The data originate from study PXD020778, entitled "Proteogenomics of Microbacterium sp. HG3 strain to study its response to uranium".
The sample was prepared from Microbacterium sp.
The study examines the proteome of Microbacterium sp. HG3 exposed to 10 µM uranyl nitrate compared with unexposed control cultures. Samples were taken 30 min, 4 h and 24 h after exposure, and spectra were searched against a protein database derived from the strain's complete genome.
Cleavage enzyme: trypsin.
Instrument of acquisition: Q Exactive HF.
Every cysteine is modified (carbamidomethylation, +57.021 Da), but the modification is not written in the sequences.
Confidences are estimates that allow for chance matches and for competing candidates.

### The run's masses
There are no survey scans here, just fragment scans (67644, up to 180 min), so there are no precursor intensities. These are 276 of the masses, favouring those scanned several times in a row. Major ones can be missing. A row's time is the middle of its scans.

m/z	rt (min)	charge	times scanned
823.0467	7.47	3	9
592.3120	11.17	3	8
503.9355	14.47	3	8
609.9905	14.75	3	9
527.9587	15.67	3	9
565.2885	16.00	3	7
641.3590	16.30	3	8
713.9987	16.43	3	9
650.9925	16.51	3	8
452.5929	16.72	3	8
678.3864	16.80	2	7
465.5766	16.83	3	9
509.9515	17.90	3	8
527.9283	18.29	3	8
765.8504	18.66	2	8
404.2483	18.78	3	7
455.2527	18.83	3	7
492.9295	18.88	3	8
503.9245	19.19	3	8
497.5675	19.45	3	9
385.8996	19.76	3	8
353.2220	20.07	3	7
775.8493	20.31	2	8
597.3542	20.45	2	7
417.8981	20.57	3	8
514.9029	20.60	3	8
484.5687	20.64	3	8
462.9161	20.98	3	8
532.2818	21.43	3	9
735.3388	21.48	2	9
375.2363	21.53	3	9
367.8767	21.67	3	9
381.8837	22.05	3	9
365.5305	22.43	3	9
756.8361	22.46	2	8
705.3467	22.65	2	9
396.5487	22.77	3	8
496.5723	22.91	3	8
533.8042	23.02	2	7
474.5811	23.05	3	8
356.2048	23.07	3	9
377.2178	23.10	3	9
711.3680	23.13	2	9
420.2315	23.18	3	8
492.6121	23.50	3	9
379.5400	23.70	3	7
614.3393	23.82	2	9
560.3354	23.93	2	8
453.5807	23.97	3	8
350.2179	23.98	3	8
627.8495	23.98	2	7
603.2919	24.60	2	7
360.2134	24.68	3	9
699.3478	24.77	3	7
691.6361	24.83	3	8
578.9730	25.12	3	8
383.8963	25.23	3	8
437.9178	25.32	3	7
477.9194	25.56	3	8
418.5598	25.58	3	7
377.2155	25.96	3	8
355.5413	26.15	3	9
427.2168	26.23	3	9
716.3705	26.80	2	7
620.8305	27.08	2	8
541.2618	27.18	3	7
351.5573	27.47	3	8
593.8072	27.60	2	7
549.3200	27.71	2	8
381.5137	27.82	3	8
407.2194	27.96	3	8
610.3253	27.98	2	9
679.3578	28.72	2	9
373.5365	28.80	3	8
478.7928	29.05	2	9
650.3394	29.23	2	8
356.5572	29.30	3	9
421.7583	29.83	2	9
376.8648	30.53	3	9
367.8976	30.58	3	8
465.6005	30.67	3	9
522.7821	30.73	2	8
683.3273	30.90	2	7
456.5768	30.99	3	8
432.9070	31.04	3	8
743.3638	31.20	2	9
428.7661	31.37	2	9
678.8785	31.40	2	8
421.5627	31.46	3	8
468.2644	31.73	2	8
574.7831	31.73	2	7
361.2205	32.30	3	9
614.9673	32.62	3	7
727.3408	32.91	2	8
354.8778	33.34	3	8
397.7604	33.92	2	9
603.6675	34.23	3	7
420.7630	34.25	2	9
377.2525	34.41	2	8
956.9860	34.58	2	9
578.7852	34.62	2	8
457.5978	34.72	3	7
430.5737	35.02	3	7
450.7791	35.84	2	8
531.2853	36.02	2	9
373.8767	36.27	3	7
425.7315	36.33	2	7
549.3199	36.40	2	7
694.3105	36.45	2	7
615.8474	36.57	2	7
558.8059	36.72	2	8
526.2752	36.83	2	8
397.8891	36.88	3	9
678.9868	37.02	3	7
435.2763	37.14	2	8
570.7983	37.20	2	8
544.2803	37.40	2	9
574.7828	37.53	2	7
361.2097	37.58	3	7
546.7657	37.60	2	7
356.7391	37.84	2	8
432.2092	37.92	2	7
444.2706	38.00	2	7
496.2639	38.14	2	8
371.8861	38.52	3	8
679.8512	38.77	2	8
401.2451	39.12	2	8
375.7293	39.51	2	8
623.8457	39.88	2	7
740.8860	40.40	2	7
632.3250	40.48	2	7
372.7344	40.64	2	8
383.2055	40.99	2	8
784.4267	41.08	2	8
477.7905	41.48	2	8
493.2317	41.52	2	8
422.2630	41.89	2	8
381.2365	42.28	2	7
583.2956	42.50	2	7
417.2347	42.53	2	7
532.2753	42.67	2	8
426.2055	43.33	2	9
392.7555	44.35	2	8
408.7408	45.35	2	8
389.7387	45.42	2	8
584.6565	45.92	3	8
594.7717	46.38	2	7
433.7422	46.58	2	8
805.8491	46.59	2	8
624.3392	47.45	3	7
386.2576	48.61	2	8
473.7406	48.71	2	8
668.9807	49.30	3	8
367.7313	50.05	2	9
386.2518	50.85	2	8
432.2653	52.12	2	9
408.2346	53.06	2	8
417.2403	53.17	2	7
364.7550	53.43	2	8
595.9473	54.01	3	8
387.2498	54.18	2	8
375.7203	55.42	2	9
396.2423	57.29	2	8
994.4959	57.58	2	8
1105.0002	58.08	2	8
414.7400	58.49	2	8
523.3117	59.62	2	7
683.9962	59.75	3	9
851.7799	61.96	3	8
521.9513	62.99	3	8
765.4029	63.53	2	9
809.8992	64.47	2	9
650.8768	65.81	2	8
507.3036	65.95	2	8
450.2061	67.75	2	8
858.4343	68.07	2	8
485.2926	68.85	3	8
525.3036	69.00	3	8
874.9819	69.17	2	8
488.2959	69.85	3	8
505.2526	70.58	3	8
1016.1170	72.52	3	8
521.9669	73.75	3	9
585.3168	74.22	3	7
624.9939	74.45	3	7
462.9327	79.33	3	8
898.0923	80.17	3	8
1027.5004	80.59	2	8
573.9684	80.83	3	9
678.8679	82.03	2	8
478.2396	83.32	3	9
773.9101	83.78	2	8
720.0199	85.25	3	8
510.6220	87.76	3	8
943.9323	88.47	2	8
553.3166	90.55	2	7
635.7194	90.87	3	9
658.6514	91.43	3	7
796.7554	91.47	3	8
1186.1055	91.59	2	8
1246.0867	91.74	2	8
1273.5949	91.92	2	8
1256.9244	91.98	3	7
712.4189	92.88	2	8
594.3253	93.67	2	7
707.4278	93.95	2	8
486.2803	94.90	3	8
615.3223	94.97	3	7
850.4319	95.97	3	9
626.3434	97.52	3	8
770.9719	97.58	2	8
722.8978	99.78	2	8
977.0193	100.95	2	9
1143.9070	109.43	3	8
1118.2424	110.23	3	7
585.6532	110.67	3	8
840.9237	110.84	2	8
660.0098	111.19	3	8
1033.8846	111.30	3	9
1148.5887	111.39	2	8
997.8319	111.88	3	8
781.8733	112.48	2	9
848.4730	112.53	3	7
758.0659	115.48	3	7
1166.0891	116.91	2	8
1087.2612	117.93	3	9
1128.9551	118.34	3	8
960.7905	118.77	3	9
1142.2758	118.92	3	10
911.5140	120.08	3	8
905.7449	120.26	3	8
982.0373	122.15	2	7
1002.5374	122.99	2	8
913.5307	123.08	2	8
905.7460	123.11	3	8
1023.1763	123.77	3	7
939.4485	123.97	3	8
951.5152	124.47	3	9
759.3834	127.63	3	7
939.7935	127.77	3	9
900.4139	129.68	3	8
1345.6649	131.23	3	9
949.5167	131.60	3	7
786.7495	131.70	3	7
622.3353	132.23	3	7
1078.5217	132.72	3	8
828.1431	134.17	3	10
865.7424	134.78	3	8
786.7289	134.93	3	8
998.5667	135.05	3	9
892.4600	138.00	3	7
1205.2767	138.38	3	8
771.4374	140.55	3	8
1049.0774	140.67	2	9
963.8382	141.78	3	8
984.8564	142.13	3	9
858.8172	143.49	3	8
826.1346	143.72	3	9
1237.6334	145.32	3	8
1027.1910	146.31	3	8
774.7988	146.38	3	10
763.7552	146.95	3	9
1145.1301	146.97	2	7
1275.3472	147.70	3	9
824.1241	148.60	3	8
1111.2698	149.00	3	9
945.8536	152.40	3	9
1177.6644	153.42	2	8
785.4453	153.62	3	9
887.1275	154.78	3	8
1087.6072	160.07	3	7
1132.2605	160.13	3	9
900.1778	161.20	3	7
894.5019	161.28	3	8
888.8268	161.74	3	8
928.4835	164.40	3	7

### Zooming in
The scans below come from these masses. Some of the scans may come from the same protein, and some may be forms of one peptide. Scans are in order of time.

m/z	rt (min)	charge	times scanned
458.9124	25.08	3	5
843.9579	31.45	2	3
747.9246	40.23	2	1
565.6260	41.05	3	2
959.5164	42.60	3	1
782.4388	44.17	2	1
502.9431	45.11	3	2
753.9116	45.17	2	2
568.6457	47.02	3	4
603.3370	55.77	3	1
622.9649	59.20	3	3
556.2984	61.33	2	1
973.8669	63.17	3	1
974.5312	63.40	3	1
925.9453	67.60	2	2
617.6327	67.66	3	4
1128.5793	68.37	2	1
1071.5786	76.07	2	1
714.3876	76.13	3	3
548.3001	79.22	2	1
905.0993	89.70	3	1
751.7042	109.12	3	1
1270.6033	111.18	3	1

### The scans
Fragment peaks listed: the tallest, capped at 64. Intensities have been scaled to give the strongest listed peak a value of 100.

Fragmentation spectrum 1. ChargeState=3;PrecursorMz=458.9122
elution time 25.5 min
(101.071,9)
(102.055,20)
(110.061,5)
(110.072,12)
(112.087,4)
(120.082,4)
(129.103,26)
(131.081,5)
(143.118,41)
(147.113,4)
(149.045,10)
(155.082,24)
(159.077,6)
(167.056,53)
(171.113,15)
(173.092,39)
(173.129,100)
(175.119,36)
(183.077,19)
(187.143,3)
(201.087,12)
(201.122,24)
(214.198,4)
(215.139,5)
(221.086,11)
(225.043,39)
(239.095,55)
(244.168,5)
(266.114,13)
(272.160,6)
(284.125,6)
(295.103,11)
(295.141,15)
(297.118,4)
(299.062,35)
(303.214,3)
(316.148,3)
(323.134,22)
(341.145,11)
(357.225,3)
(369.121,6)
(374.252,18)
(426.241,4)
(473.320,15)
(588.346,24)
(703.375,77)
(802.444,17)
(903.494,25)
First choice: EATGITVDDVAKR
Estimated confidence: firm, 99%
Lower-ranked matches: none found
Peak annotations:
(101.071,9) "unassigned"
(102.055,20) "a1"
(110.061,5) "unassigned"
(110.072,12) "unassigned"
(112.087,4) "imm R-NH3"
(120.082,4) "unassigned"
(129.103,26) "unassigned"
(131.081,5) "unassigned"
(143.118,41) "unassigned"
(147.113,4) "unassigned"
(149.045,10) "unassigned"
(155.082,24) "unassigned"
(159.077,6) "unassigned"
(167.056,53) "unassigned"
(171.113,15) "unassigned"
(173.092,39) "a2"
(173.129,100) "unassigned"
(175.119,36) "y1"
(183.077,19) "b2-H2O"
(187.143,3) "unassigned"
(201.087,12) "b2"
(201.122,24) "unassigned"
(214.198,4) "unassigned"
(215.139,5) "unassigned"
(221.086,11) "unassigned"
(225.043,39) "unassigned"
(239.095,55) "unassigned"
(244.168,5) "unassigned"
(266.114,13) "unassigned"
(272.160,6) "TGI internal"
(284.125,6) "b3-H2O"
(295.103,11) "unassigned"
(295.141,15) "unassigned"
(297.118,4) "unassigned"
(299.062,35) "unassigned"
(303.214,3) "y2"
(316.148,3) "TVD internal"
(323.134,22) "unassigned"
(341.145,11) "b4-H2O"
(357.225,3) "y3-NH3"
(369.121,6) "unassigned"
(374.252,18) "y3"
(426.241,4) "unassigned"
(473.320,15) "y4"
(588.346,24) "y5"
(703.375,77) "y6"
(802.444,17) "y7"
(903.494,25) "y8"

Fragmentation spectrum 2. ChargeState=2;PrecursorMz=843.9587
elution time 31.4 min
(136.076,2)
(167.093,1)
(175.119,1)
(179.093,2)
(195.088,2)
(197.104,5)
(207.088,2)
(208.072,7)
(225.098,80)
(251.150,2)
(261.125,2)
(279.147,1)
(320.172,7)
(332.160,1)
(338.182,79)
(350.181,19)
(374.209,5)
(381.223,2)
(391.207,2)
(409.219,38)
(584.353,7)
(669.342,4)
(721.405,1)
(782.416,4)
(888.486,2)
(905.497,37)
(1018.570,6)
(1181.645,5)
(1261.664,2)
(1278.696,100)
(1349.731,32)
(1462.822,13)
First choice: SHLAPYLPSHPLAQR
Estimated confidence: firm, 99%
Lower-ranked matches: none found
Peak annotations:
(136.076,2) "imm Y"
(167.093,1) "unassigned"
(175.119,1) "y1"
(179.093,2) "unassigned"
(195.088,2) "unassigned"
(197.104,5) "a2"
(207.088,2) "b2-H2O"
(208.072,7) "unassigned"
(225.098,80) "b2"
(251.150,2) "HL internal"
(261.125,2) "PY internal"
(279.147,1) "unassigned"
(320.172,7) "b3-H2O"
(332.160,1) "APY internal"
(338.182,79) "b3"
(350.181,19) "unassigned"
(374.209,5) "y3"
(381.223,2) "a4"
(391.207,2) "b4-H2O"
(409.219,38) "b4"
(584.353,7) "y5"
(669.342,4) "b6"
(721.405,1) "y6"
(782.416,4) "b7"
(888.486,2) "unassigned"
(905.497,37) "y8"
(1018.570,6) "y9"
(1181.645,5) "y10"
(1261.664,2) "y11-NH3"
(1278.696,100) "y11"
(1349.731,32) "y12"
(1462.822,13) "y13"

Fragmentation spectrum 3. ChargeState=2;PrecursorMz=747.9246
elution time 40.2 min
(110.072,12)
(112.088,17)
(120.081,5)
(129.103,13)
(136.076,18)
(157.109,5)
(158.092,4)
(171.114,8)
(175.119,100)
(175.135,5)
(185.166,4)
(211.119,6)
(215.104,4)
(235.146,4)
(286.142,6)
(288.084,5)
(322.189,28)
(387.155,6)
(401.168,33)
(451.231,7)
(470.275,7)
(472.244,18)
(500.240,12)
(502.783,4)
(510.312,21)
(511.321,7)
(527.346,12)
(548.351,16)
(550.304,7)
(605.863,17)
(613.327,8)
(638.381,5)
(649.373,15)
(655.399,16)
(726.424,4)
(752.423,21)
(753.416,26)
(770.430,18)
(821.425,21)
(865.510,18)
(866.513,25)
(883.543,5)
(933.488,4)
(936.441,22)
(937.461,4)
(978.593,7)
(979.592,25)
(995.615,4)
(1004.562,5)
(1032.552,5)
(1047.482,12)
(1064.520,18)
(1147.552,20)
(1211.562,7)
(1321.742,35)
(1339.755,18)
First choice: LGDDVLLNQPVRR
Estimated confidence: firm, 99%
Lower-ranked matches: none found
Peak annotations:
(110.072,12) "unassigned"
(112.088,17) "imm R-NH3"
(120.081,5) "unassigned"
(129.103,13) "unassigned"
(136.076,18) "unassigned"
(157.109,5) "y1-H2O"
(158.092,4) "y1-NH3"
(171.114,8) "b2"
(175.119,100) "y1"
(175.135,5) "unassigned"
(185.166,4) "unassigned"
(211.119,6) "unassigned"
(215.104,4) "unassigned"
(235.146,4) "unassigned"
(286.142,6) "b3"
(288.084,5) "GDD internal"
(322.189,28) "unassigned"
(387.155,6) "GDDV internal"
(401.168,33) "b4"
(451.231,7) "unassigned"
(470.275,7) "unassigned"
(472.244,18) "a5"
(500.240,12) "b5"
(502.783,4) "unassigned"
(510.312,21) "y4-NH3"
(511.321,7) "unassigned"
(527.346,12) "y4"
(548.351,16) "unassigned"
(550.304,7) "unassigned"
(605.863,17) "unassigned"
(613.327,8) "b6"
(638.381,5) "y5-NH3"
(649.373,15) "unassigned"
(655.399,16) "y5"
(726.424,4) "unassigned"
(752.423,21) "y6-NH3"
(753.416,26) "unassigned"
(770.430,18) "unassigned"
(821.425,21) "unassigned"
(865.510,18) "y7-NH3"
(866.513,25) "unassigned"
(883.543,5) "unassigned"
(933.488,4) "unassigned"
(936.441,22) "unassigned"
(937.461,4) "unassigned"
(978.593,7) "y8-NH3"
(979.592,25) "unassigned"
(995.615,4) "y8"
(1004.562,5) "unassigned"
(1032.552,5) "unassigned"
(1047.482,12) "unassigned"
(1064.520,18) "unassigned"
(1147.552,20) "unassigned"
(1211.562,7) "unassigned"
(1321.742,35) "unassigned"
(1339.755,18) "unassigned"

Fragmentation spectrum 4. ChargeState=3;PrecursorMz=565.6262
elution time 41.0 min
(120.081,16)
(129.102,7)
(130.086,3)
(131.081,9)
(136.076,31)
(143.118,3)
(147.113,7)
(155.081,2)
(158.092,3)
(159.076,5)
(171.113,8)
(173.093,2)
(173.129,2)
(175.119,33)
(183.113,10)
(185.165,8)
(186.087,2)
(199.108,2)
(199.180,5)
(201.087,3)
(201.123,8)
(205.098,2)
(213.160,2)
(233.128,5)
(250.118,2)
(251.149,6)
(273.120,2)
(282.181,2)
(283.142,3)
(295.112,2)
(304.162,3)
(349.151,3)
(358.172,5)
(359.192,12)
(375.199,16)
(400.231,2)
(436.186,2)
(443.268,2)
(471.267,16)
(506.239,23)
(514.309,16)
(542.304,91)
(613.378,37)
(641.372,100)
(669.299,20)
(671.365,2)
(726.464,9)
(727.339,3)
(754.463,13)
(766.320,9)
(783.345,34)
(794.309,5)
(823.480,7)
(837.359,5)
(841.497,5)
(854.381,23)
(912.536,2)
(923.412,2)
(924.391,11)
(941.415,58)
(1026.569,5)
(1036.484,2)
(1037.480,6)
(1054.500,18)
First choice: RATAAAVLSANYMAER
Estimated confidence: firm, 99%
Lower-ranked matches: none found
Peak annotations:
(120.081,16) "unassigned"
(129.102,7) "unassigned"
(130.086,3) "unassigned"
(131.081,9) "SA-CO internal"
(136.076,31) "imm Y"
(143.118,3) "AV-CO internal"
(147.113,7) "unassigned"
(155.081,2) "AT-H2O internal"
(158.092,3) "y1-NH3"
(159.076,5) "SA internal"
(171.113,8) "AV internal"
(173.093,2) "AT internal"
(173.129,2) "LS-CO internal"
(175.119,33) "y1"
(183.113,10) "LS-H2O internal"
(185.165,8) "VL-CO internal"
(186.087,2) "AN internal"
(199.108,2) "unassigned"
(199.180,5) "unassigned"
(201.087,3) "AE internal"
(201.123,8) "LS internal"
(205.098,2) "unassigned"
(213.160,2) "VL internal"
(233.128,5) "unassigned"
(250.118,2) "unassigned"
(251.149,6) "unassigned"
(273.120,2) "SAN internal"
(282.181,2) "unassigned"
(283.142,3) "unassigned"
(295.112,2) "YM internal"
(304.162,3) "y2"
(349.151,3) "ANY internal"
(358.172,5) "y3-NH3"
(359.192,12) "unassigned"
(375.199,16) "y3"
(400.231,2) "b4"
(436.186,2) "SANY internal"
(443.268,2) "unassigned"
(471.267,16) "b5"
(506.239,23) "y4"
(514.309,16) "a6"
(542.304,91) "b6"
(613.378,37) "a7"
(641.372,100) "b7"
(669.299,20) "y5"
(671.365,2) "unassigned"
(726.464,9) "a8"
(727.339,3) "unassigned"
(754.463,13) "b8"
(766.320,9) "y6-NH3"
(783.345,34) "y6"
(794.309,5) "unassigned"
(823.480,7) "b9-H2O"
(837.359,5) "y7-NH3"
(841.497,5) "unassigned"
(854.381,23) "y7"
(912.536,2) "unassigned"
(923.412,2) "y8-H2O"
(924.391,11) "y8-NH3"
(941.415,58) "y8"
(1026.569,5) "b11"
(1036.484,2) "y9-H2O"
(1037.480,6) "y9-NH3"
(1054.500,18) "y9"

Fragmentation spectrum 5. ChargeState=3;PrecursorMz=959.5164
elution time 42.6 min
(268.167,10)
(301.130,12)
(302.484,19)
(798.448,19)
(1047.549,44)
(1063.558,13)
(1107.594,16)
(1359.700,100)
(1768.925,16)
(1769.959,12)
First choice: RVIVNTDAHTPVAAAPSQPSNAVVAYAR with an M+1 precursor
Estimated confidence: tentative, 60%
Lower-ranked matches: none found
Peak annotations:
(268.167,10) "PVA internal"
(301.130,12) "unassigned"
(302.484,19) "unassigned"
(798.448,19) "b7"
(1047.549,44) "y10"
(1063.558,13) "unassigned"
(1107.594,16) "b10"
(1359.700,100) "y13"
(1768.925,16) "y18"
(1769.959,12) "unassigned"

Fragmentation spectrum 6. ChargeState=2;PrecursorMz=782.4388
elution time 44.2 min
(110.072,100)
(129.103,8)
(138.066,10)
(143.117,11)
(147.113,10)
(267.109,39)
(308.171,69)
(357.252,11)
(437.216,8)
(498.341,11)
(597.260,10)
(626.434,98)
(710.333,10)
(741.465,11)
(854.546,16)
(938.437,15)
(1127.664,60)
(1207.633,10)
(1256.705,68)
First choice: VAHECILDLRPLK
Estimated confidence: firm, 99%
Lower-ranked matches: none found
Peak annotations:
(110.072,100) "imm H"
(129.103,8) "y1-H2O"
(138.066,10) "unassigned"
(143.117,11) "a2"
(147.113,10) "y1"
(267.109,39) "HE internal"
(308.171,69) "b3"
(357.252,11) "y3"
(437.216,8) "b4"
(498.341,11) "unassigned"
(597.260,10) "unassigned"
(626.434,98) "y5"
(710.333,10) "b6"
(741.465,11) "y6"
(854.546,16) "y7"
(938.437,15) "b8"
(1127.664,60) "y9"
(1207.633,10) "b10"
(1256.705,68) "y10"

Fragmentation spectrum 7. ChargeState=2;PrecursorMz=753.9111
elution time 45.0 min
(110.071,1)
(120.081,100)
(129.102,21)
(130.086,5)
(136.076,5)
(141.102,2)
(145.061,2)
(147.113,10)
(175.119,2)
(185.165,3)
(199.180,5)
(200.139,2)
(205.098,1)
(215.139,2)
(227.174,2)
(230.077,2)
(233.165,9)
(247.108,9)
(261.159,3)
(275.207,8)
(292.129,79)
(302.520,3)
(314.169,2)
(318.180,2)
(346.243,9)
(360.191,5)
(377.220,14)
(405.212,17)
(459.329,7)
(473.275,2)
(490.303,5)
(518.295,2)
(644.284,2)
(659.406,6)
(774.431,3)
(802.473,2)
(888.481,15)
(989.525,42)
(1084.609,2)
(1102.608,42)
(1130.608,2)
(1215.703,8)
First choice: SGFILTNDAELAKK
Estimated confidence: firm, 99%
Lower-ranked matches: none found
Peak annotations:
(110.071,1) "unassigned"
(120.081,100) "imm F"
(129.102,21) "y1-H2O"
(130.086,5) "y1-NH3"
(136.076,5) "unassigned"
(141.102,2) "unassigned"
(145.061,2) "b2"
(147.113,10) "y1"
(175.119,2) "unassigned"
(185.165,3) "unassigned"
(199.180,5) "IL-CO internal"
(200.139,2) "AK internal"
(205.098,1) "GF internal"
(215.139,2) "LT internal"
(227.174,2) "IL internal"
(230.077,2) "ND internal"
(233.165,9) "FI-CO internal"
(247.108,9) "unassigned"
(261.159,3) "FI internal"
(275.207,8) "y2"
(292.129,79) "b3"
(302.520,3) "unassigned"
(314.169,2) "AEL internal"
(318.180,2) "GFI internal"
(346.243,9) "y3"
(360.191,5) "unassigned"
(377.220,14) "a4"
(405.212,17) "b4"
(459.329,7) "y4"
(473.275,2) "unassigned"
(490.303,5) "a5"
(518.295,2) "b5"
(644.284,2) "unassigned"
(659.406,6) "y6"
(774.431,3) "y7"
(802.473,2) "unassigned"
(888.481,15) "y8"
(989.525,42) "y9"
(1084.609,2) "unassigned"
(1102.608,42) "y10"
(1130.608,2) "unassigned"
(1215.703,8) "y11"

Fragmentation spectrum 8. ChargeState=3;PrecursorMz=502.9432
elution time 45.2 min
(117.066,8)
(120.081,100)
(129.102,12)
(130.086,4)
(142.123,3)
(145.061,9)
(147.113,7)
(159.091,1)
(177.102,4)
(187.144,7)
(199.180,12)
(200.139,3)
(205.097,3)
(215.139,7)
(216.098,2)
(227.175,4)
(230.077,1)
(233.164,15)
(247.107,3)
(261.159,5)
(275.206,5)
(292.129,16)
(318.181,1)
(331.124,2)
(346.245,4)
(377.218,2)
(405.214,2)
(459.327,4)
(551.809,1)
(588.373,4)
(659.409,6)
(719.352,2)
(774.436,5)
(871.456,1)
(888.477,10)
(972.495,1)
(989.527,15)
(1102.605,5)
The same neutral mass as scan 7, at another charge and at about the same time. The peaks in common include scan 7's y2, y3, y4, y6, y7, y8, y9 and y10.
First choice: SGFILTNDAELAKK
Estimated confidence: firm, 99%
Lower-ranked matches: none found
Peak annotations:
(117.066,8) "a2"
(120.081,100) "imm F"
(129.102,12) "y1-H2O"
(130.086,4) "y1-NH3"
(142.123,3) "unassigned"
(145.061,9) "b2"
(147.113,7) "y1"
(159.091,1) "unassigned"
(177.102,4) "GF-CO internal"
(187.144,7) "LT-CO internal"
(199.180,12) "IL-CO internal"
(200.139,3) "AK internal"
(205.097,3) "GF internal"
(215.139,7) "LT internal"
(216.098,2) "TN internal"
(227.175,4) "IL internal"
(230.077,1) "ND internal"
(233.164,15) "FI-CO internal"
(247.107,3) "unassigned"
(261.159,5) "FI internal"
(275.206,5) "y2"
(292.129,16) "b3"
(318.181,1) "GFI internal"
(331.124,2) "TND internal"
(346.245,4) "y3"
(377.218,2) "a4"
(405.214,2) "b4"
(459.327,4) "y4"
(551.809,1) "y10^2"
(588.373,4) "y5"
(659.409,6) "y6"
(719.352,2) "unassigned"
(774.436,5) "y7"
(871.456,1) "y8-NH3"
(888.477,10) "y8"
(972.495,1) "y9-NH3"
(989.527,15) "y9"
(1102.605,5) "y10"

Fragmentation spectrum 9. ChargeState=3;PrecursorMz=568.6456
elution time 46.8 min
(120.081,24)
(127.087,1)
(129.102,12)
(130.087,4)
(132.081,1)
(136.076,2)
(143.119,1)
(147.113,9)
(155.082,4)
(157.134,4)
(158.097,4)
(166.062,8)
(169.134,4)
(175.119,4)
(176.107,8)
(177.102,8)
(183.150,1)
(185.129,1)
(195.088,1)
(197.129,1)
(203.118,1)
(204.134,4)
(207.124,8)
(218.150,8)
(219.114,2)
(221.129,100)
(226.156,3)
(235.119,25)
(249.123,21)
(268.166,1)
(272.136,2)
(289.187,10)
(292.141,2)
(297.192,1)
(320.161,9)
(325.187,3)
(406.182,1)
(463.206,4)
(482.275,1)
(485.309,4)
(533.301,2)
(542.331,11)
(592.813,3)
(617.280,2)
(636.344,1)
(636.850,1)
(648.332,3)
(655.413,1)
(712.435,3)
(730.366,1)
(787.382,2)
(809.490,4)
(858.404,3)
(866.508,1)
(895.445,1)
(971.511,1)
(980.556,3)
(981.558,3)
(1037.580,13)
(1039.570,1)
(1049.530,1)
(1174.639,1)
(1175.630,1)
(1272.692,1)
First choice: TFAIPHGGGGPGIGPVAAK
Estimated confidence: firm, 99%
Lower-ranked matches: none found
Peak annotations:
(120.081,24) "imm F"
(127.087,1) "GP-CO internal"
(129.102,12) "y1-H2O"
(130.087,4) "y1-NH3"
(132.081,1) "unassigned"
(136.076,2) "unassigned"
(143.119,1) "unassigned"
(147.113,9) "y1"
(155.082,4) "GP internal"
(157.134,4) "AI-CO internal"
(158.097,4) "unassigned"
(166.062,8) "unassigned"
(169.134,4) "PV-CO internal"
(175.119,4) "unassigned"
(176.107,8) "unassigned"
(177.102,8) "unassigned"
(183.150,1) "unassigned"
(185.129,1) "AI internal"
(195.088,1) "HG internal"
(197.129,1) "PV internal"
(203.118,1) "unassigned"
(204.134,4) "unassigned"
(207.124,8) "PH-CO internal"
(218.150,8) "y2"
(219.114,2) "FA internal"
(221.129,100) "a2"
(226.156,3) "unassigned"
(235.119,25) "PH internal"
(249.123,21) "b2"
(268.166,1) "PGI internal"
(272.136,2) "unassigned"
(289.187,10) "y3"
(292.141,2) "PHG internal"
(297.192,1) "unassigned"
(320.161,9) "b3"
(325.187,3) "GPGI internal"
(406.182,1) "PHGGG internal"
(463.206,4) "PHGGGG internal"
(482.275,1) "unassigned"
(485.309,4) "y5"
(533.301,2) "unassigned"
(542.331,11) "y6"
(592.813,3) "unassigned"
(617.280,2) "unassigned"
(636.344,1) "y15^2"
(636.850,1) "y15^2 iso1"
(648.332,3) "unassigned"
(655.413,1) "y7"
(712.435,3) "y8"
(730.366,1) "unassigned"
(787.382,2) "unassigned"
(809.490,4) "y9"
(858.404,3) "unassigned"
(866.508,1) "y10"
(895.445,1) "b10"
(971.511,1) "unassigned"
(980.556,3) "y12"
(981.558,3) "y12 iso1"
(1037.580,13) "y13"
(1039.570,1) "unassigned"
(1049.530,1) "unassigned"
(1174.639,1) "y14"
(1175.630,1) "unassigned"
(1272.692,1) "unassigned"

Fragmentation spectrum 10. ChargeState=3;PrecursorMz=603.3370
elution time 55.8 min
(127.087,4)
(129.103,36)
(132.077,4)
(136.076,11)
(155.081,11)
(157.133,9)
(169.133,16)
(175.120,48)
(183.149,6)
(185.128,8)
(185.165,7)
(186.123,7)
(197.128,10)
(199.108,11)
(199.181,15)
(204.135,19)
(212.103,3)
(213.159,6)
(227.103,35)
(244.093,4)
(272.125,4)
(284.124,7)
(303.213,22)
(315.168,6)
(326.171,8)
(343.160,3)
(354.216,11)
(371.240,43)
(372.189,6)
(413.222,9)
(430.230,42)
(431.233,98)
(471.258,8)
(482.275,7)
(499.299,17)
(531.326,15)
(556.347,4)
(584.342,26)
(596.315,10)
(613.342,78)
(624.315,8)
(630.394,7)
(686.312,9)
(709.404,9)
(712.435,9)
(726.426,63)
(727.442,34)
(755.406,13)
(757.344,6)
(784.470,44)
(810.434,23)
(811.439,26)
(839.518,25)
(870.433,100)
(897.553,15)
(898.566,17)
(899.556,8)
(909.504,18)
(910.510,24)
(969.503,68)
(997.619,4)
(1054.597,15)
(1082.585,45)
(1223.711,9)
First choice: LAERLGDDVLLNQPVR
Estimated confidence: firm, 99%
Lower-ranked matches: none found
Peak annotations:
(127.087,4) "unassigned"
(129.103,36) "unassigned"
(132.077,4) "unassigned"
(136.076,11) "unassigned"
(155.081,11) "unassigned"
(157.133,9) "a2"
(169.133,16) "PV-CO internal"
(175.120,48) "y1"
(183.149,6) "unassigned"
(185.128,8) "b2"
(185.165,7) "VL-CO internal"
(186.123,7) "y3^2"
(197.128,10) "PV internal"
(199.108,11) "unassigned"
(199.181,15) "unassigned"
(204.135,19) "unassigned"
(212.103,3) "unassigned"
(213.159,6) "VL internal"
(227.103,35) "unassigned"
(244.093,4) "unassigned"
(272.125,4) "unassigned"
(284.124,7) "unassigned"
(303.213,22) "unassigned"
(315.168,6) "unassigned"
(326.171,8) "unassigned"
(343.160,3) "unassigned"
(354.216,11) "y3-NH3"
(371.240,43) "y3"
(372.189,6) "unassigned"
(413.222,9) "unassigned"
(430.230,42) "unassigned"
(431.233,98) "unassigned"
(471.258,8) "unassigned"
(482.275,7) "y4-NH3"
(499.299,17) "y4"
(531.326,15) "unassigned"
(556.347,4) "unassigned"
(584.342,26) "unassigned"
(596.315,10) "y5-NH3"
(613.342,78) "y5"
(624.315,8) "unassigned"
(630.394,7) "unassigned"
(686.312,9) "unassigned"
(709.404,9) "y6-NH3"
(712.435,9) "unassigned"
(726.426,63) "y6"
(727.442,34) "unassigned"
(755.406,13) "b7"
(757.344,6) "unassigned"
(784.470,44) "unassigned"
(810.434,23) "unassigned"
(811.439,26) "unassigned"
(839.518,25) "y7"
(870.433,100) "b8"
(897.553,15) "unassigned"
(898.566,17) "unassigned"
(899.556,8) "unassigned"
(909.504,18) "unassigned"
(910.510,24) "unassigned"
(969.503,68) "b9"
(997.619,4) "unassigned"
(1054.597,15) "a10"
(1082.585,45) "b10"
(1223.711,9) "unassigned"
Looks chimeric with: KAGDVIPEVLGPVVEKR (3+), giving y2 303.213, b4 372.189, b5 471.258, y4 531.326, b6 584.342, y5 630.394, y6 727.442, y7 784.470, b8 810.434, y8 897.553, b9 909.504

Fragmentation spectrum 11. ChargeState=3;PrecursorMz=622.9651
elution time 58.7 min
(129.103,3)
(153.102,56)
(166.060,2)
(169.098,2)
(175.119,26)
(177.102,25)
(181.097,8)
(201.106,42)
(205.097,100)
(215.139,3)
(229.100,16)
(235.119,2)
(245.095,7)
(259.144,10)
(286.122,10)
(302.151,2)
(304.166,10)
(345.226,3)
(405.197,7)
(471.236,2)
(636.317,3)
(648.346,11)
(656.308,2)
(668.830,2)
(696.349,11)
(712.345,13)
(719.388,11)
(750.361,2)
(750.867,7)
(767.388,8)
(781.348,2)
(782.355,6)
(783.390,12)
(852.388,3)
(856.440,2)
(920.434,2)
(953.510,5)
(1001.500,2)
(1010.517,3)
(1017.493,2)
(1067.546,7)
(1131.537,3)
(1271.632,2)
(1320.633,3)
First choice: FGVPMGFGGPHAGYM(ox)AVR
Estimated confidence: good, 90%
Lower-ranked matches: FGVPM(ox)GFGGPHAGYMAVR, speculative, 5%
The peaks do not settle the modification site.
Peak annotations for the first candidate:
(129.103,3) "unassigned"
(153.102,56) "unassigned"
(166.060,2) "unassigned"
(169.098,2) "unassigned"
(175.119,26) "y1"
(177.102,25) "a2"
(181.097,8) "unassigned"
(201.106,42) "PM-CO internal"
(205.097,100) "b2"
(215.139,3) "unassigned"
(229.100,16) "PM internal"
(235.119,2) "PH internal"
(245.095,7) "unassigned"
(259.144,10) "unassigned"
(286.122,10) "PMG internal"
(302.151,2) "unassigned"
(304.166,10) "b3"
(345.226,3) "y3"
(405.197,7) "unassigned"
(471.236,2) "unassigned"
(636.317,3) "unassigned"
(648.346,11) "y6-CH4SO"
(656.308,2) "unassigned"
(668.830,2) "unassigned"
(696.349,11) "unassigned"
(712.345,13) "y6"
(719.388,11) "y7-CH4SO"
(750.361,2) "unassigned"
(750.867,7) "unassigned"
(767.388,8) "unassigned"
(781.348,2) "unassigned"
(782.355,6) "unassigned"
(783.390,12) "y7"
(852.388,3) "unassigned"
(856.440,2) "y8-CH4SO"
(920.434,2) "y8"
(953.510,5) "unassigned"
(1001.500,2) "unassigned"
(1010.517,3) "y10-CH4SO"
(1017.493,2) "y9"
(1067.546,7) "y11-CH4SO"
(1131.537,3) "y11"
(1271.632,2) "y13-CH4SO"
(1320.633,3) "unassigned"

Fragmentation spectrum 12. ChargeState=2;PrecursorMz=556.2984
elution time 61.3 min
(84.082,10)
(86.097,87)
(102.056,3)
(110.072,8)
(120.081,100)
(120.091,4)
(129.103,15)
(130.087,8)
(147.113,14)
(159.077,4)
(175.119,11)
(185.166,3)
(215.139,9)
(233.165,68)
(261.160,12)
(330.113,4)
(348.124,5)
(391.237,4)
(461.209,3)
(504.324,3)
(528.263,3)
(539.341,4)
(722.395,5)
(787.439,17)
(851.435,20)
First choice: FIEAM(ox)IMIK
Estimated confidence: firm, 99%
Lower-ranked matches: none found
Peak annotations:
(84.082,10) "imm K-NH3"
(86.097,87) "imm L/I"
(102.056,3) "imm E"
(110.072,8) "unassigned"
(120.081,100) "imm F"
(120.091,4) "unassigned"
(129.103,15) "y1-H2O"
(130.087,8) "y1-NH3"
(147.113,14) "y1"
(159.077,4) "unassigned"
(175.119,11) "unassigned"
(185.166,3) "unassigned"
(215.139,9) "unassigned"
(233.165,68) "a2"
(261.160,12) "b2"
(330.113,4) "EAM(ox)-H2O internal"
(348.124,5) "EAM(ox) internal"
(391.237,4) "y3"
(461.209,3) "IEAM(ox) internal"
(504.324,3) "y4"
(528.263,3) "unassigned"
(539.341,4) "unassigned"
(722.395,5) "y6"
(787.439,17) "y7-CH4SO"
(851.435,20) "y7"

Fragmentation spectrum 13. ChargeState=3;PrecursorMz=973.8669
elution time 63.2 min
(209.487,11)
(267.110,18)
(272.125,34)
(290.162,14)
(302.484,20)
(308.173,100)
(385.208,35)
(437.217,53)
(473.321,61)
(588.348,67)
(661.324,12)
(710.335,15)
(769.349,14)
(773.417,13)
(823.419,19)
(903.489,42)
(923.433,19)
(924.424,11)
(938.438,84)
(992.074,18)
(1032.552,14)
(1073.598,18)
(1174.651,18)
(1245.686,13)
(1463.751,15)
Against scan 6, the neutral mass is about 1355.72 Da heavier. Recurring here: that scan's b3, b4, b6 and b8.
First choice: VAHECILDLRPLKEATGITVDDVAKR
Estimated confidence: good, 90%
Lower-ranked matches: none found
Peak annotations:
(209.487,11) "unassigned"
(267.110,18) "HE internal"
(272.125,34) "unassigned"
(290.162,14) "b3-H2O"
(302.484,20) "unassigned"
(308.173,100) "b3"
(385.208,35) "unassigned"
(437.217,53) "b4"
(473.321,61) "y4"
(588.348,67) "y5"
(661.324,12) "unassigned"
(710.335,15) "b6"
(769.349,14) "unassigned"
(773.417,13) "unassigned"
(823.419,19) "b7"
(903.489,42) "y8"
(923.433,19) "unassigned"
(924.424,11) "unassigned"
(938.438,84) "b8"
(992.074,18) "unassigned"
(1032.552,14) "unassigned"
(1073.598,18) "y10"
(1174.651,18) "y11"
(1245.686,13) "y12"
(1463.751,15) "unassigned"

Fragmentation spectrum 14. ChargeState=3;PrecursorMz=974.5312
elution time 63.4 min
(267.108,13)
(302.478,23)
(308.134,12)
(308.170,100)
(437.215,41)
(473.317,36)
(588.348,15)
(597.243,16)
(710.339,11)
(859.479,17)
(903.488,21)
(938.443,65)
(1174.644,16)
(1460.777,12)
First choice: VAHECILDLRPLKEATGITVDDVAKR with an M+2 precursor
Estimated confidence: good, 90%
Lower-ranked matches: none found
Peak annotations:
(267.108,13) "HE internal"
(302.478,23) "unassigned"
(308.134,12) "unassigned"
(308.170,100) "b3"
(437.215,41) "b4"
(473.317,36) "y4"
(588.348,15) "y5"
(597.243,16) "b5"
(710.339,11) "b6"
(859.479,17) "unassigned"
(903.488,21) "y8"
(938.443,65) "b8"
(1174.644,16) "y11"
(1460.777,12) "unassigned"

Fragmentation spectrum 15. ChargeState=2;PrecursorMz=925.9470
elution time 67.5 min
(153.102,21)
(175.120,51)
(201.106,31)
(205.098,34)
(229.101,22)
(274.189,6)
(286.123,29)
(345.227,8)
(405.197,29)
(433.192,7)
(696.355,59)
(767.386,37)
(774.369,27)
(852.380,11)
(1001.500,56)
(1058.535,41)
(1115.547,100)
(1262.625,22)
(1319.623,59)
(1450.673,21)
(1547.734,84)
Against scan 11, the neutral mass is about 15.99 Da lighter. The peaks in common include that scan's b2, y1 and y3. Shifted by that mass: that scan's y6 to 696.355, y7 to 767.386, y9 to 1001.500, y11 to 1115.547.
First choice: FGVPMGFGGPHAGYMAVR
Estimated confidence: firm, 99%
Lower-ranked matches: none found
Peak annotations:
(153.102,21) "unassigned"
(175.120,51) "y1"
(201.106,31) "PM-CO internal"
(205.098,34) "b2"
(229.101,22) "PM internal"
(274.189,6) "y2"
(286.123,29) "PMG internal"
(345.227,8) "y3"
(405.197,29) "unassigned"
(433.192,7) "PMGF internal"
(696.355,59) "y6"
(767.386,37) "y7"
(774.369,27) "y15^2"
(852.380,11) "unassigned"
(1001.500,56) "y9"
(1058.535,41) "y10"
(1115.547,100) "y11"
(1262.625,22) "y12"
(1319.623,59) "y13"
(1450.673,21) "y14"
(1547.734,84) "y15"

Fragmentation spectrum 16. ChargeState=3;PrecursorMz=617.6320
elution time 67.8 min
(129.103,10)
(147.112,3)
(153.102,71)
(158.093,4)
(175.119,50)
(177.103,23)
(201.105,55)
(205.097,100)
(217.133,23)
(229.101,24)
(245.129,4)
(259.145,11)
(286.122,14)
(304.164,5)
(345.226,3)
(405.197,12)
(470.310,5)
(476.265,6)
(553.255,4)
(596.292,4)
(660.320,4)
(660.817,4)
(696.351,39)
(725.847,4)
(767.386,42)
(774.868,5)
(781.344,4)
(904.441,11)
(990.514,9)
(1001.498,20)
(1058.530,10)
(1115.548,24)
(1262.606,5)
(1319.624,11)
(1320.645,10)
Same neutral mass as scan 15, in a different charge state and at about the same time. The peaks in common include that scan's y3, y6, y7, y9, y10, y11, y12 and y13.
First choice: FGVPMGFGGPHAGYMAVR
Estimated confidence: firm, 99%
Lower-ranked matches: none found
Peak annotations:
(129.103,10) "unassigned"
(147.112,3) "unassigned"
(153.102,71) "unassigned"
(158.093,4) "y1-NH3"
(175.119,50) "y1"
(177.103,23) "a2"
(201.105,55) "PM-CO internal"
(205.097,100) "b2"
(217.133,23) "unassigned"
(229.101,24) "PM internal"
(245.129,4) "unassigned"
(259.145,11) "unassigned"
(286.122,14) "PMG internal"
(304.164,5) "b3"
(345.226,3) "y3"
(405.197,12) "unassigned"
(470.310,5) "unassigned"
(476.265,6) "y4"
(553.255,4) "unassigned"
(596.292,4) "unassigned"
(660.320,4) "y13^2"
(660.817,4) "y13^2 iso1"
(696.351,39) "y6"
(725.847,4) "y14^2"
(767.386,42) "y7"
(774.868,5) "unassigned"
(781.344,4) "unassigned"
(904.441,11) "y8"
(990.514,9) "unassigned"
(1001.498,20) "y9"
(1058.530,10) "y10"
(1115.548,24) "y11"
(1262.606,5) "y12"
(1319.624,11) "y13"
(1320.645,10) "unassigned"

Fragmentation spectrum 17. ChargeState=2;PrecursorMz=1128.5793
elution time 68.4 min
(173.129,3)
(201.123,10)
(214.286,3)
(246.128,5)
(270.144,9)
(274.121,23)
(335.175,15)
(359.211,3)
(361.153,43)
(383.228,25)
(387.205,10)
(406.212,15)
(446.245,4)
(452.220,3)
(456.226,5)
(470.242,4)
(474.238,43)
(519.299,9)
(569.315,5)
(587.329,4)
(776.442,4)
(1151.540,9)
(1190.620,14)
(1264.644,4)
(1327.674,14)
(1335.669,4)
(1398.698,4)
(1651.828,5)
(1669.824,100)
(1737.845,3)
First choice: TVCLIPSSAHGTNAASAVLAGMK
Estimated confidence: firm, 99%
Lower-ranked matches: none found
Peak annotations:
(173.129,3) "a2"
(201.123,10) "b2"
(214.286,3) "unassigned"
(246.128,5) "CL-CO internal"
(270.144,9) "unassigned"
(274.121,23) "CL internal"
(335.175,15) "y3"
(359.211,3) "unassigned"
(361.153,43) "b3"
(383.228,25) "unassigned"
(387.205,10) "CLI internal"
(406.212,15) "y4"
(446.245,4) "a4"
(452.220,3) "unassigned"
(456.226,5) "b4-H2O"
(470.242,4) "unassigned"
(474.238,43) "b4"
(519.299,9) "y5"
(569.315,5) "b5-H2O"
(587.329,4) "b5"
(776.442,4) "y8"
(1151.540,9) "unassigned"
(1190.620,14) "y13"
(1264.644,4) "unassigned"
(1327.674,14) "y14"
(1335.669,4) "unassigned"
(1398.698,4) "y15"
(1651.828,5) "y18-H2O"
(1669.824,100) "y18"
(1737.845,3) "b18"

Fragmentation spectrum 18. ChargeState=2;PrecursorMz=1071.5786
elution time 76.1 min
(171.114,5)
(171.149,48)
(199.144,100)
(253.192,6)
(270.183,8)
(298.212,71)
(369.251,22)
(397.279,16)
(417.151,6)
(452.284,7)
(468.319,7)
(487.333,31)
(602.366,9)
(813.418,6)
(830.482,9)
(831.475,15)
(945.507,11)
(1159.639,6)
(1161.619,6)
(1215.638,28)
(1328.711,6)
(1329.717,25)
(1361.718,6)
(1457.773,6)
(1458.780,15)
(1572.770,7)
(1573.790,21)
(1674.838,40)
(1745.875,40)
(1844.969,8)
First choice: VVVVATDELGNVDLDDLRAK with an M+1 precursor
Estimated confidence: firm, 98%
Lower-ranked matches: none found
Peak annotations:
(171.114,5) "VA internal"
(171.149,48) "a2"
(199.144,100) "b2"
(253.192,6) "unassigned"
(270.183,8) "VVA internal"
(298.212,71) "b3"
(369.251,22) "VVVA internal"
(397.279,16) "b4"
(417.151,6) "unassigned"
(452.284,7) "unassigned"
(468.319,7) "b5"
(487.333,31) "y4"
(602.366,9) "y5"
(813.418,6) "unassigned"
(830.482,9) "y7"
(831.475,15) "unassigned"
(945.507,11) "y8"
(1159.639,6) "unassigned"
(1161.619,6) "unassigned"
(1215.638,28) "y11"
(1328.711,6) "y12"
(1329.717,25) "y12 iso1"
(1361.718,6) "unassigned"
(1457.773,6) "y13"
(1458.780,15) "y13 iso1"
(1572.770,7) "y14"
(1573.790,21) "unassigned"
(1674.838,40) "unassigned"
(1745.875,40) "unassigned"
(1844.969,8) "unassigned"

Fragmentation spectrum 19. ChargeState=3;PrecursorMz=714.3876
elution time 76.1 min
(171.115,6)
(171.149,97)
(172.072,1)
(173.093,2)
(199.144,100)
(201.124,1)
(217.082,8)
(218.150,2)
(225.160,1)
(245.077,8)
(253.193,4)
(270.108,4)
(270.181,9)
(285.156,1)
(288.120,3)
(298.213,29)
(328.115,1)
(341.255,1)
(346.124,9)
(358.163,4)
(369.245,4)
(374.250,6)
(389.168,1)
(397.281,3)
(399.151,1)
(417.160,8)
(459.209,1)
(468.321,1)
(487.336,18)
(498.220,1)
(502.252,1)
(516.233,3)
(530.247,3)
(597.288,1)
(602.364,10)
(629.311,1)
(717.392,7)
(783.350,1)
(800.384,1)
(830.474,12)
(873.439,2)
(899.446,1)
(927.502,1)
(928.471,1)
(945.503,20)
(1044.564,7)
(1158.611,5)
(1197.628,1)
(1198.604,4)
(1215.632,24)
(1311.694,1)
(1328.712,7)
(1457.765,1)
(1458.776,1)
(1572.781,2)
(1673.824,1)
First choice: VVVVATDELGNVDLDDLRAK
Estimated confidence: firm, 99%
Lower-ranked matches: none found
Peak annotations:
(171.115,6) "VA internal"
(171.149,97) "a2"
(172.072,1) "GN internal"
(173.093,2) "AT internal"
(199.144,100) "b2"
(201.124,1) "y2-NH3"
(217.082,8) "TD internal"
(218.150,2) "y2"
(225.160,1) "unassigned"
(245.077,8) "DE internal"
(253.193,4) "unassigned"
(270.108,4) "ATD-H2O internal"
(270.181,9) "VVA internal"
(285.156,1) "LGN internal"
(288.120,3) "ATD internal"
(298.213,29) "b3"
(328.115,1) "TDE-H2O internal"
(341.255,1) "unassigned"
(346.124,9) "TDE internal"
(358.163,4) "DEL internal"
(369.245,4) "unassigned"
(374.250,6) "y3"
(389.168,1) "unassigned"
(397.281,3) "b4"
(399.151,1) "unassigned"
(417.160,8) "ATDE internal"
(459.209,1) "TDEL internal"
(468.321,1) "b5"
(487.336,18) "y4"
(498.220,1) "unassigned"
(502.252,1) "unassigned"
(516.233,3) "unassigned"
(530.247,3) "unassigned"
(597.288,1) "unassigned"
(602.364,10) "y5"
(629.311,1) "unassigned"
(717.392,7) "y6"
(783.350,1) "unassigned"
(800.384,1) "unassigned"
(830.474,12) "y7"
(873.439,2) "unassigned"
(899.446,1) "unassigned"
(927.502,1) "y8-H2O"
(928.471,1) "y8-NH3"
(945.503,20) "y8"
(1044.564,7) "y9"
(1158.611,5) "y10"
(1197.628,1) "y11-H2O"
(1198.604,4) "y11-NH3"
(1215.632,24) "y11"
(1311.694,1) "b13"
(1328.712,7) "y12"
(1457.765,1) "y13"
(1458.776,1) "y13 iso1"
(1572.781,2) "y14"
(1673.824,1) "y15"

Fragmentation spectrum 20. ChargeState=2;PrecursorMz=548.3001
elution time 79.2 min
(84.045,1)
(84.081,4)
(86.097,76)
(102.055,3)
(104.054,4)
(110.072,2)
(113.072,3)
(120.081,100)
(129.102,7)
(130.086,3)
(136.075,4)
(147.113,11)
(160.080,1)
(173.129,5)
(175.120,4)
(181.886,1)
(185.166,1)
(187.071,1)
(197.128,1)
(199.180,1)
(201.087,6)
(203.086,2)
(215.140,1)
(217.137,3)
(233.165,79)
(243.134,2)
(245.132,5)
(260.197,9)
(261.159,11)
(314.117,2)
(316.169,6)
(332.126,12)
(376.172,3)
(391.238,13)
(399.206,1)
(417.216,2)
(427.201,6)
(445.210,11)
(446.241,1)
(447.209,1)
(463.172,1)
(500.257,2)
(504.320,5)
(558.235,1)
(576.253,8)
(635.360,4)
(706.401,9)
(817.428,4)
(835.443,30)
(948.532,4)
Compared with scan 12, this peptide measures about 16.00 Da lighter. Shared peaks include scan 12's b2, y1, y3 and y4. Shifted by that mass: that scan's y6 to 706.401, y7 to 835.443.
First choice: FIEAMIMIK
Estimated confidence: firm, 99%
Lower-ranked matches: none found
Peak annotations:
(84.045,1) "imm E-H2O"
(84.081,4) "imm K-NH3"
(86.097,76) "imm L/I"
(102.055,3) "imm E"
(104.054,4) "imm M"
(110.072,2) "unassigned"
(113.072,3) "unassigned"
(120.081,100) "imm F"
(129.102,7) "y1-H2O"
(130.086,3) "y1-NH3"
(136.075,4) "unassigned"
(147.113,11) "y1"
(160.080,1) "unassigned"
(173.129,5) "unassigned"
(175.120,4) "unassigned"
(181.886,1) "unassigned"
(185.166,1) "unassigned"
(187.071,1) "unassigned"
(197.128,1) "unassigned"
(199.180,1) "unassigned"
(201.087,6) "EA internal"
(203.086,2) "AM internal"
(215.140,1) "IE-CO internal"
(217.137,3) "MI-CO internal"
(233.165,79) "a2"
(243.134,2) "IE internal"
(245.132,5) "MI internal"
(260.197,9) "y2"
(261.159,11) "b2"
(314.117,2) "EAM-H2O internal"
(316.169,6) "AMI internal"
(332.126,12) "EAM internal"
(376.172,3) "MIM internal"
(391.238,13) "y3"
(399.206,1) "unassigned"
(417.216,2) "unassigned"
(427.201,6) "unassigned"
(445.210,11) "IEAM internal"
(446.241,1) "unassigned"
(447.209,1) "AMIM internal"
(463.172,1) "unassigned"
(500.257,2) "unassigned"
(504.320,5) "y4"
(558.235,1) "unassigned"
(576.253,8) "unassigned"
(635.360,4) "y5"
(706.401,9) "y6"
(817.428,4) "y7-H2O"
(835.443,30) "y7"
(948.532,4) "y8"

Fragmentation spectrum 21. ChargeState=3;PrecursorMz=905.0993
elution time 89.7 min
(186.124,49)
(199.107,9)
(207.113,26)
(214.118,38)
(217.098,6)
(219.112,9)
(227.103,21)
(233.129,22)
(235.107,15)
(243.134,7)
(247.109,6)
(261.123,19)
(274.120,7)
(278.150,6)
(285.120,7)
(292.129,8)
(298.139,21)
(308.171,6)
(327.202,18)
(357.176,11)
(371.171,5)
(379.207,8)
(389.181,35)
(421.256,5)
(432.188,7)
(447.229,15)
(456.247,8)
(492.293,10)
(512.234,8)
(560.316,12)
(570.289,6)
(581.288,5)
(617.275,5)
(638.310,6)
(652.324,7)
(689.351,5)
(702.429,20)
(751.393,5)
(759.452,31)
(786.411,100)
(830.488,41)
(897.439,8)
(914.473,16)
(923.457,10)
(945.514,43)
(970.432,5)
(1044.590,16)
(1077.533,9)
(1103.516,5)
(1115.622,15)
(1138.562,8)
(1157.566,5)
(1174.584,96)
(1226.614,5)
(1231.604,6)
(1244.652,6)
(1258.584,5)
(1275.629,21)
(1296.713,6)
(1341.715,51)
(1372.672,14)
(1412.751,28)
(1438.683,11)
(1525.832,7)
First choice: NVLENPSWYTAYTPYQPEISQGR
Estimated confidence: firm, 99%
Lower-ranked matches: none found
Peak annotations:
(186.124,49) "a2"
(199.107,9) "TP internal"
(207.113,26) "unassigned"
(214.118,38) "b2"
(217.098,6) "unassigned"
(219.112,9) "unassigned"
(227.103,21) "PE internal"
(233.129,22) "PY-CO internal"
(235.107,15) "unassigned"
(243.134,7) "LE internal"
(247.109,6) "unassigned"
(261.123,19) "PY internal"
(274.120,7) "SW internal"
(278.150,6) "unassigned"
(285.120,7) "unassigned"
(292.129,8) "unassigned"
(298.139,21) "unassigned"
(308.171,6) "unassigned"
(327.202,18) "b3"
(357.176,11) "LEN internal"
(371.171,5) "PSW internal"
(379.207,8) "unassigned"
(389.181,35) "PYQ internal"
(421.256,5) "unassigned"
(432.188,7) "unassigned"
(447.229,15) "y4"
(456.247,8) "b4"
(492.293,10) "unassigned"
(512.234,8) "unassigned"
(560.316,12) "y5"
(570.289,6) "b5"
(581.288,5) "unassigned"
(617.275,5) "unassigned"
(638.310,6) "unassigned"
(652.324,7) "unassigned"
(689.351,5) "y6"
(702.429,20) "unassigned"
(751.393,5) "unassigned"
(759.452,31) "unassigned"
(786.411,100) "y7"
(830.488,41) "unassigned"
(897.439,8) "y8-NH3"
(914.473,16) "y8"
(923.457,10) "unassigned"
(945.514,43) "unassigned"
(970.432,5) "unassigned"
(1044.590,16) "unassigned"
(1077.533,9) "y9"
(1103.516,5) "b9"
(1115.622,15) "unassigned"
(1138.562,8) "unassigned"
(1157.566,5) "y10-NH3"
(1174.584,96) "y10"
(1226.614,5) "unassigned"
(1231.604,6) "unassigned"
(1244.652,6) "unassigned"
(1258.584,5) "b11-NH3"
(1275.629,21) "y11"
(1296.713,6) "unassigned"
(1341.715,51) "unassigned"
(1372.672,14) "unassigned"
(1412.751,28) "unassigned"
(1438.683,11) "unassigned"
(1525.832,7) "unassigned"
Looks chimeric with: FSGGTTGLCIGHIAPEAVDAGPIAFVR (3+), giving b2 235.107, b3 292.129, y3 421.256, y4 492.293, y6 702.429, y7 759.452, y8 830.488, y9 945.514, y10 1044.590, y11 1115.622, y13 1341.715, b14 1372.672, y14 1412.751, y15 1525.832

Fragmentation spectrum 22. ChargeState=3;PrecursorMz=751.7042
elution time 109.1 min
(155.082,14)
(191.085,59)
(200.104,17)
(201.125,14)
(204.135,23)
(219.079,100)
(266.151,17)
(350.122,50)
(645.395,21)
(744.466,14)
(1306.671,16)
First choice: M(ox)AMAQLDAVLQDLRDYAQGK
Estimated confidence: tentative, 60%
Lower-ranked matches: none found
Peak annotations:
(155.082,14) "b2-CH4SO"
(191.085,59) "a2"
(200.104,17) "AQ internal"
(201.125,14) "unassigned"
(204.135,23) "y2"
(219.079,100) "b2"
(266.151,17) "unassigned"
(350.122,50) "b3"
(645.395,21) "unassigned"
(744.466,14) "unassigned"
(1306.671,16) "y11"

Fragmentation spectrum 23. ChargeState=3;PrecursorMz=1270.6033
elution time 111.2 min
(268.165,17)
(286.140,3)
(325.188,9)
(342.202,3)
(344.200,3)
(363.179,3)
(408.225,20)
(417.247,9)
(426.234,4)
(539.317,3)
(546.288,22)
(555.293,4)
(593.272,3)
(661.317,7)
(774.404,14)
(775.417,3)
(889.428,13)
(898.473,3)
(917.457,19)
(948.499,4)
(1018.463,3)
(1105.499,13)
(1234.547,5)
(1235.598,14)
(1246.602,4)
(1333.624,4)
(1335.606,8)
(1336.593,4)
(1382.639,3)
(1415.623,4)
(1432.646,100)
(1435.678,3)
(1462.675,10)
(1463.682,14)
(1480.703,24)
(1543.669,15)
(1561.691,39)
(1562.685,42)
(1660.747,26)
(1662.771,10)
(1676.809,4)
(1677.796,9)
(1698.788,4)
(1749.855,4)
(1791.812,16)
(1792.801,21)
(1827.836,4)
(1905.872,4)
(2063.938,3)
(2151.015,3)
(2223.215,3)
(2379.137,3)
First choice: LIDYGFHAPTMSFPVAGTLMVEPTESEDLDEIER
Estimated confidence: firm, 99%
Lower-ranked matches: none found
Peak annotations:
(268.165,17) "PVA internal"
(286.140,3) "unassigned"
(325.188,9) "PVAG internal"
(342.202,3) "b3"
(344.200,3) "FPV internal"
(363.179,3) "unassigned"
(408.225,20) "unassigned"
(417.247,9) "y3"
(426.234,4) "PVAGT internal"
(539.317,3) "PVAGTL internal"
(546.288,22) "y4"
(555.293,4) "unassigned"
(593.272,3) "unassigned"
(661.317,7) "y5"
(774.404,14) "y6"
(775.417,3) "unassigned"
(889.428,13) "y7"
(898.473,3) "unassigned"
(917.457,19) "b8"
(948.499,4) "unassigned"
(1018.463,3) "y8"
(1105.499,13) "y9"
(1234.547,5) "y10"
(1235.598,14) "unassigned"
(1246.602,4) "b11"
(1333.624,4) "b12"
(1335.606,8) "y11"
(1336.593,4) "unassigned"
(1382.639,3) "unassigned"
(1415.623,4) "y12-NH3"
(1432.646,100) "y12"
(1435.678,3) "unassigned"
(1462.675,10) "b13-H2O"
(1463.682,14) "b13-H2O iso1"
(1480.703,24) "b13"
(1543.669,15) "y13-H2O"
(1561.691,39) "y13"
(1562.685,42) "y13 iso1"
(1660.747,26) "y14"
(1662.771,10) "unassigned"
(1676.809,4) "b15"
(1677.796,9) "unassigned"
(1698.788,4) "unassigned"
(1749.855,4) "unassigned"
(1791.812,16) "y15"
(1792.801,21) "y15 iso1"
(1827.836,4) "unassigned"
(1905.872,4) "unassigned"
(2063.938,3) "unassigned"
(2151.015,3) "unassigned"
(2223.215,3) "unassigned"
(2379.137,3) "unassigned"

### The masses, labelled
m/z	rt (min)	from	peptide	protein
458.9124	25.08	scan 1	EATGITVDDVAKR	gcvP
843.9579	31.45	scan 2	SHLAPYLPSHPLAQR	gcvP
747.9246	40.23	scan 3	LGDDVLLNQPVRR	Putative putrescine oxidase (A0A4Y3QQT2)
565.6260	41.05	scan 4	RATAAAVLSANYMAER	gcvP
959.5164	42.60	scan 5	RVIVNTDAHTPVAAAPSQPSNAVVAYAR with an M+1 precursor (uncertain)	-
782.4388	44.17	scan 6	VAHECILDLRPLK	gcvP
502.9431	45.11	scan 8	SGFILTNDAELAKK	-
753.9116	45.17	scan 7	SGFILTNDAELAKK	-
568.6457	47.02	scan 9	TFAIPHGGGGPGIGPVAAK	gcvP
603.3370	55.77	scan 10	LAERLGDDVLLNQPVR	Putative putrescine oxidase (A0A4Y3QQT2)
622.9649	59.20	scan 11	FGVPMGFGGPHAGYM(ox)AVR (site uncertain)	gcvP
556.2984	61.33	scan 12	FIEAM(ox)IMIK	gcvP
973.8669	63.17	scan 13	VAHECILDLRPLKEATGITVDDVAKR	gcvP
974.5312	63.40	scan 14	VAHECILDLRPLKEATGITVDDVAKR with an M+2 precursor	gcvP
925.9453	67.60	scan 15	FGVPMGFGGPHAGYMAVR	gcvP
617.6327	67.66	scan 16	FGVPMGFGGPHAGYMAVR	gcvP
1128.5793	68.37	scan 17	TVCLIPSSAHGTNAASAVLAGMK	gcvP
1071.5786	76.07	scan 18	VVVVATDELGNVDLDDLRAK with an M+1 precursor	gcvP
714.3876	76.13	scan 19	VVVVATDELGNVDLDDLRAK	gcvP
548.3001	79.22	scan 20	FIEAMIMIK	gcvP
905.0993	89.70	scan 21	NVLENPSWYTAYTPYQPEISQGR	gcvP
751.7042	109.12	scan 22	M(ox)AMAQLDAVLQDLRDYAQGK (uncertain)	-
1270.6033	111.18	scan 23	LIDYGFHAPTMSFPVAGTLMVEPTESEDLDEIER	gcvP

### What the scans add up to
- Scans 1, 2, 4, 6, 9, 11, 12, 13, 14, 15, 16, 17, 18, 19, 20, 21 and 23: 12 peptides of Glycine dehydrogenase (decarboxylating) (gcvP, A0A4Y4BAK5, Microbacterium maritypicum). These scans cover residues 107-129, 279-296, 599-641, 712-745, 787-802 and 818-886 of its 967 residues.
- Scans 3 and 10: 2 peptides of Putative putrescine oxidase (MTE01_23850, A0A4Y3QQT2, Microbacterium testaceum). These scans cover residues 221-237 of its 486 residues.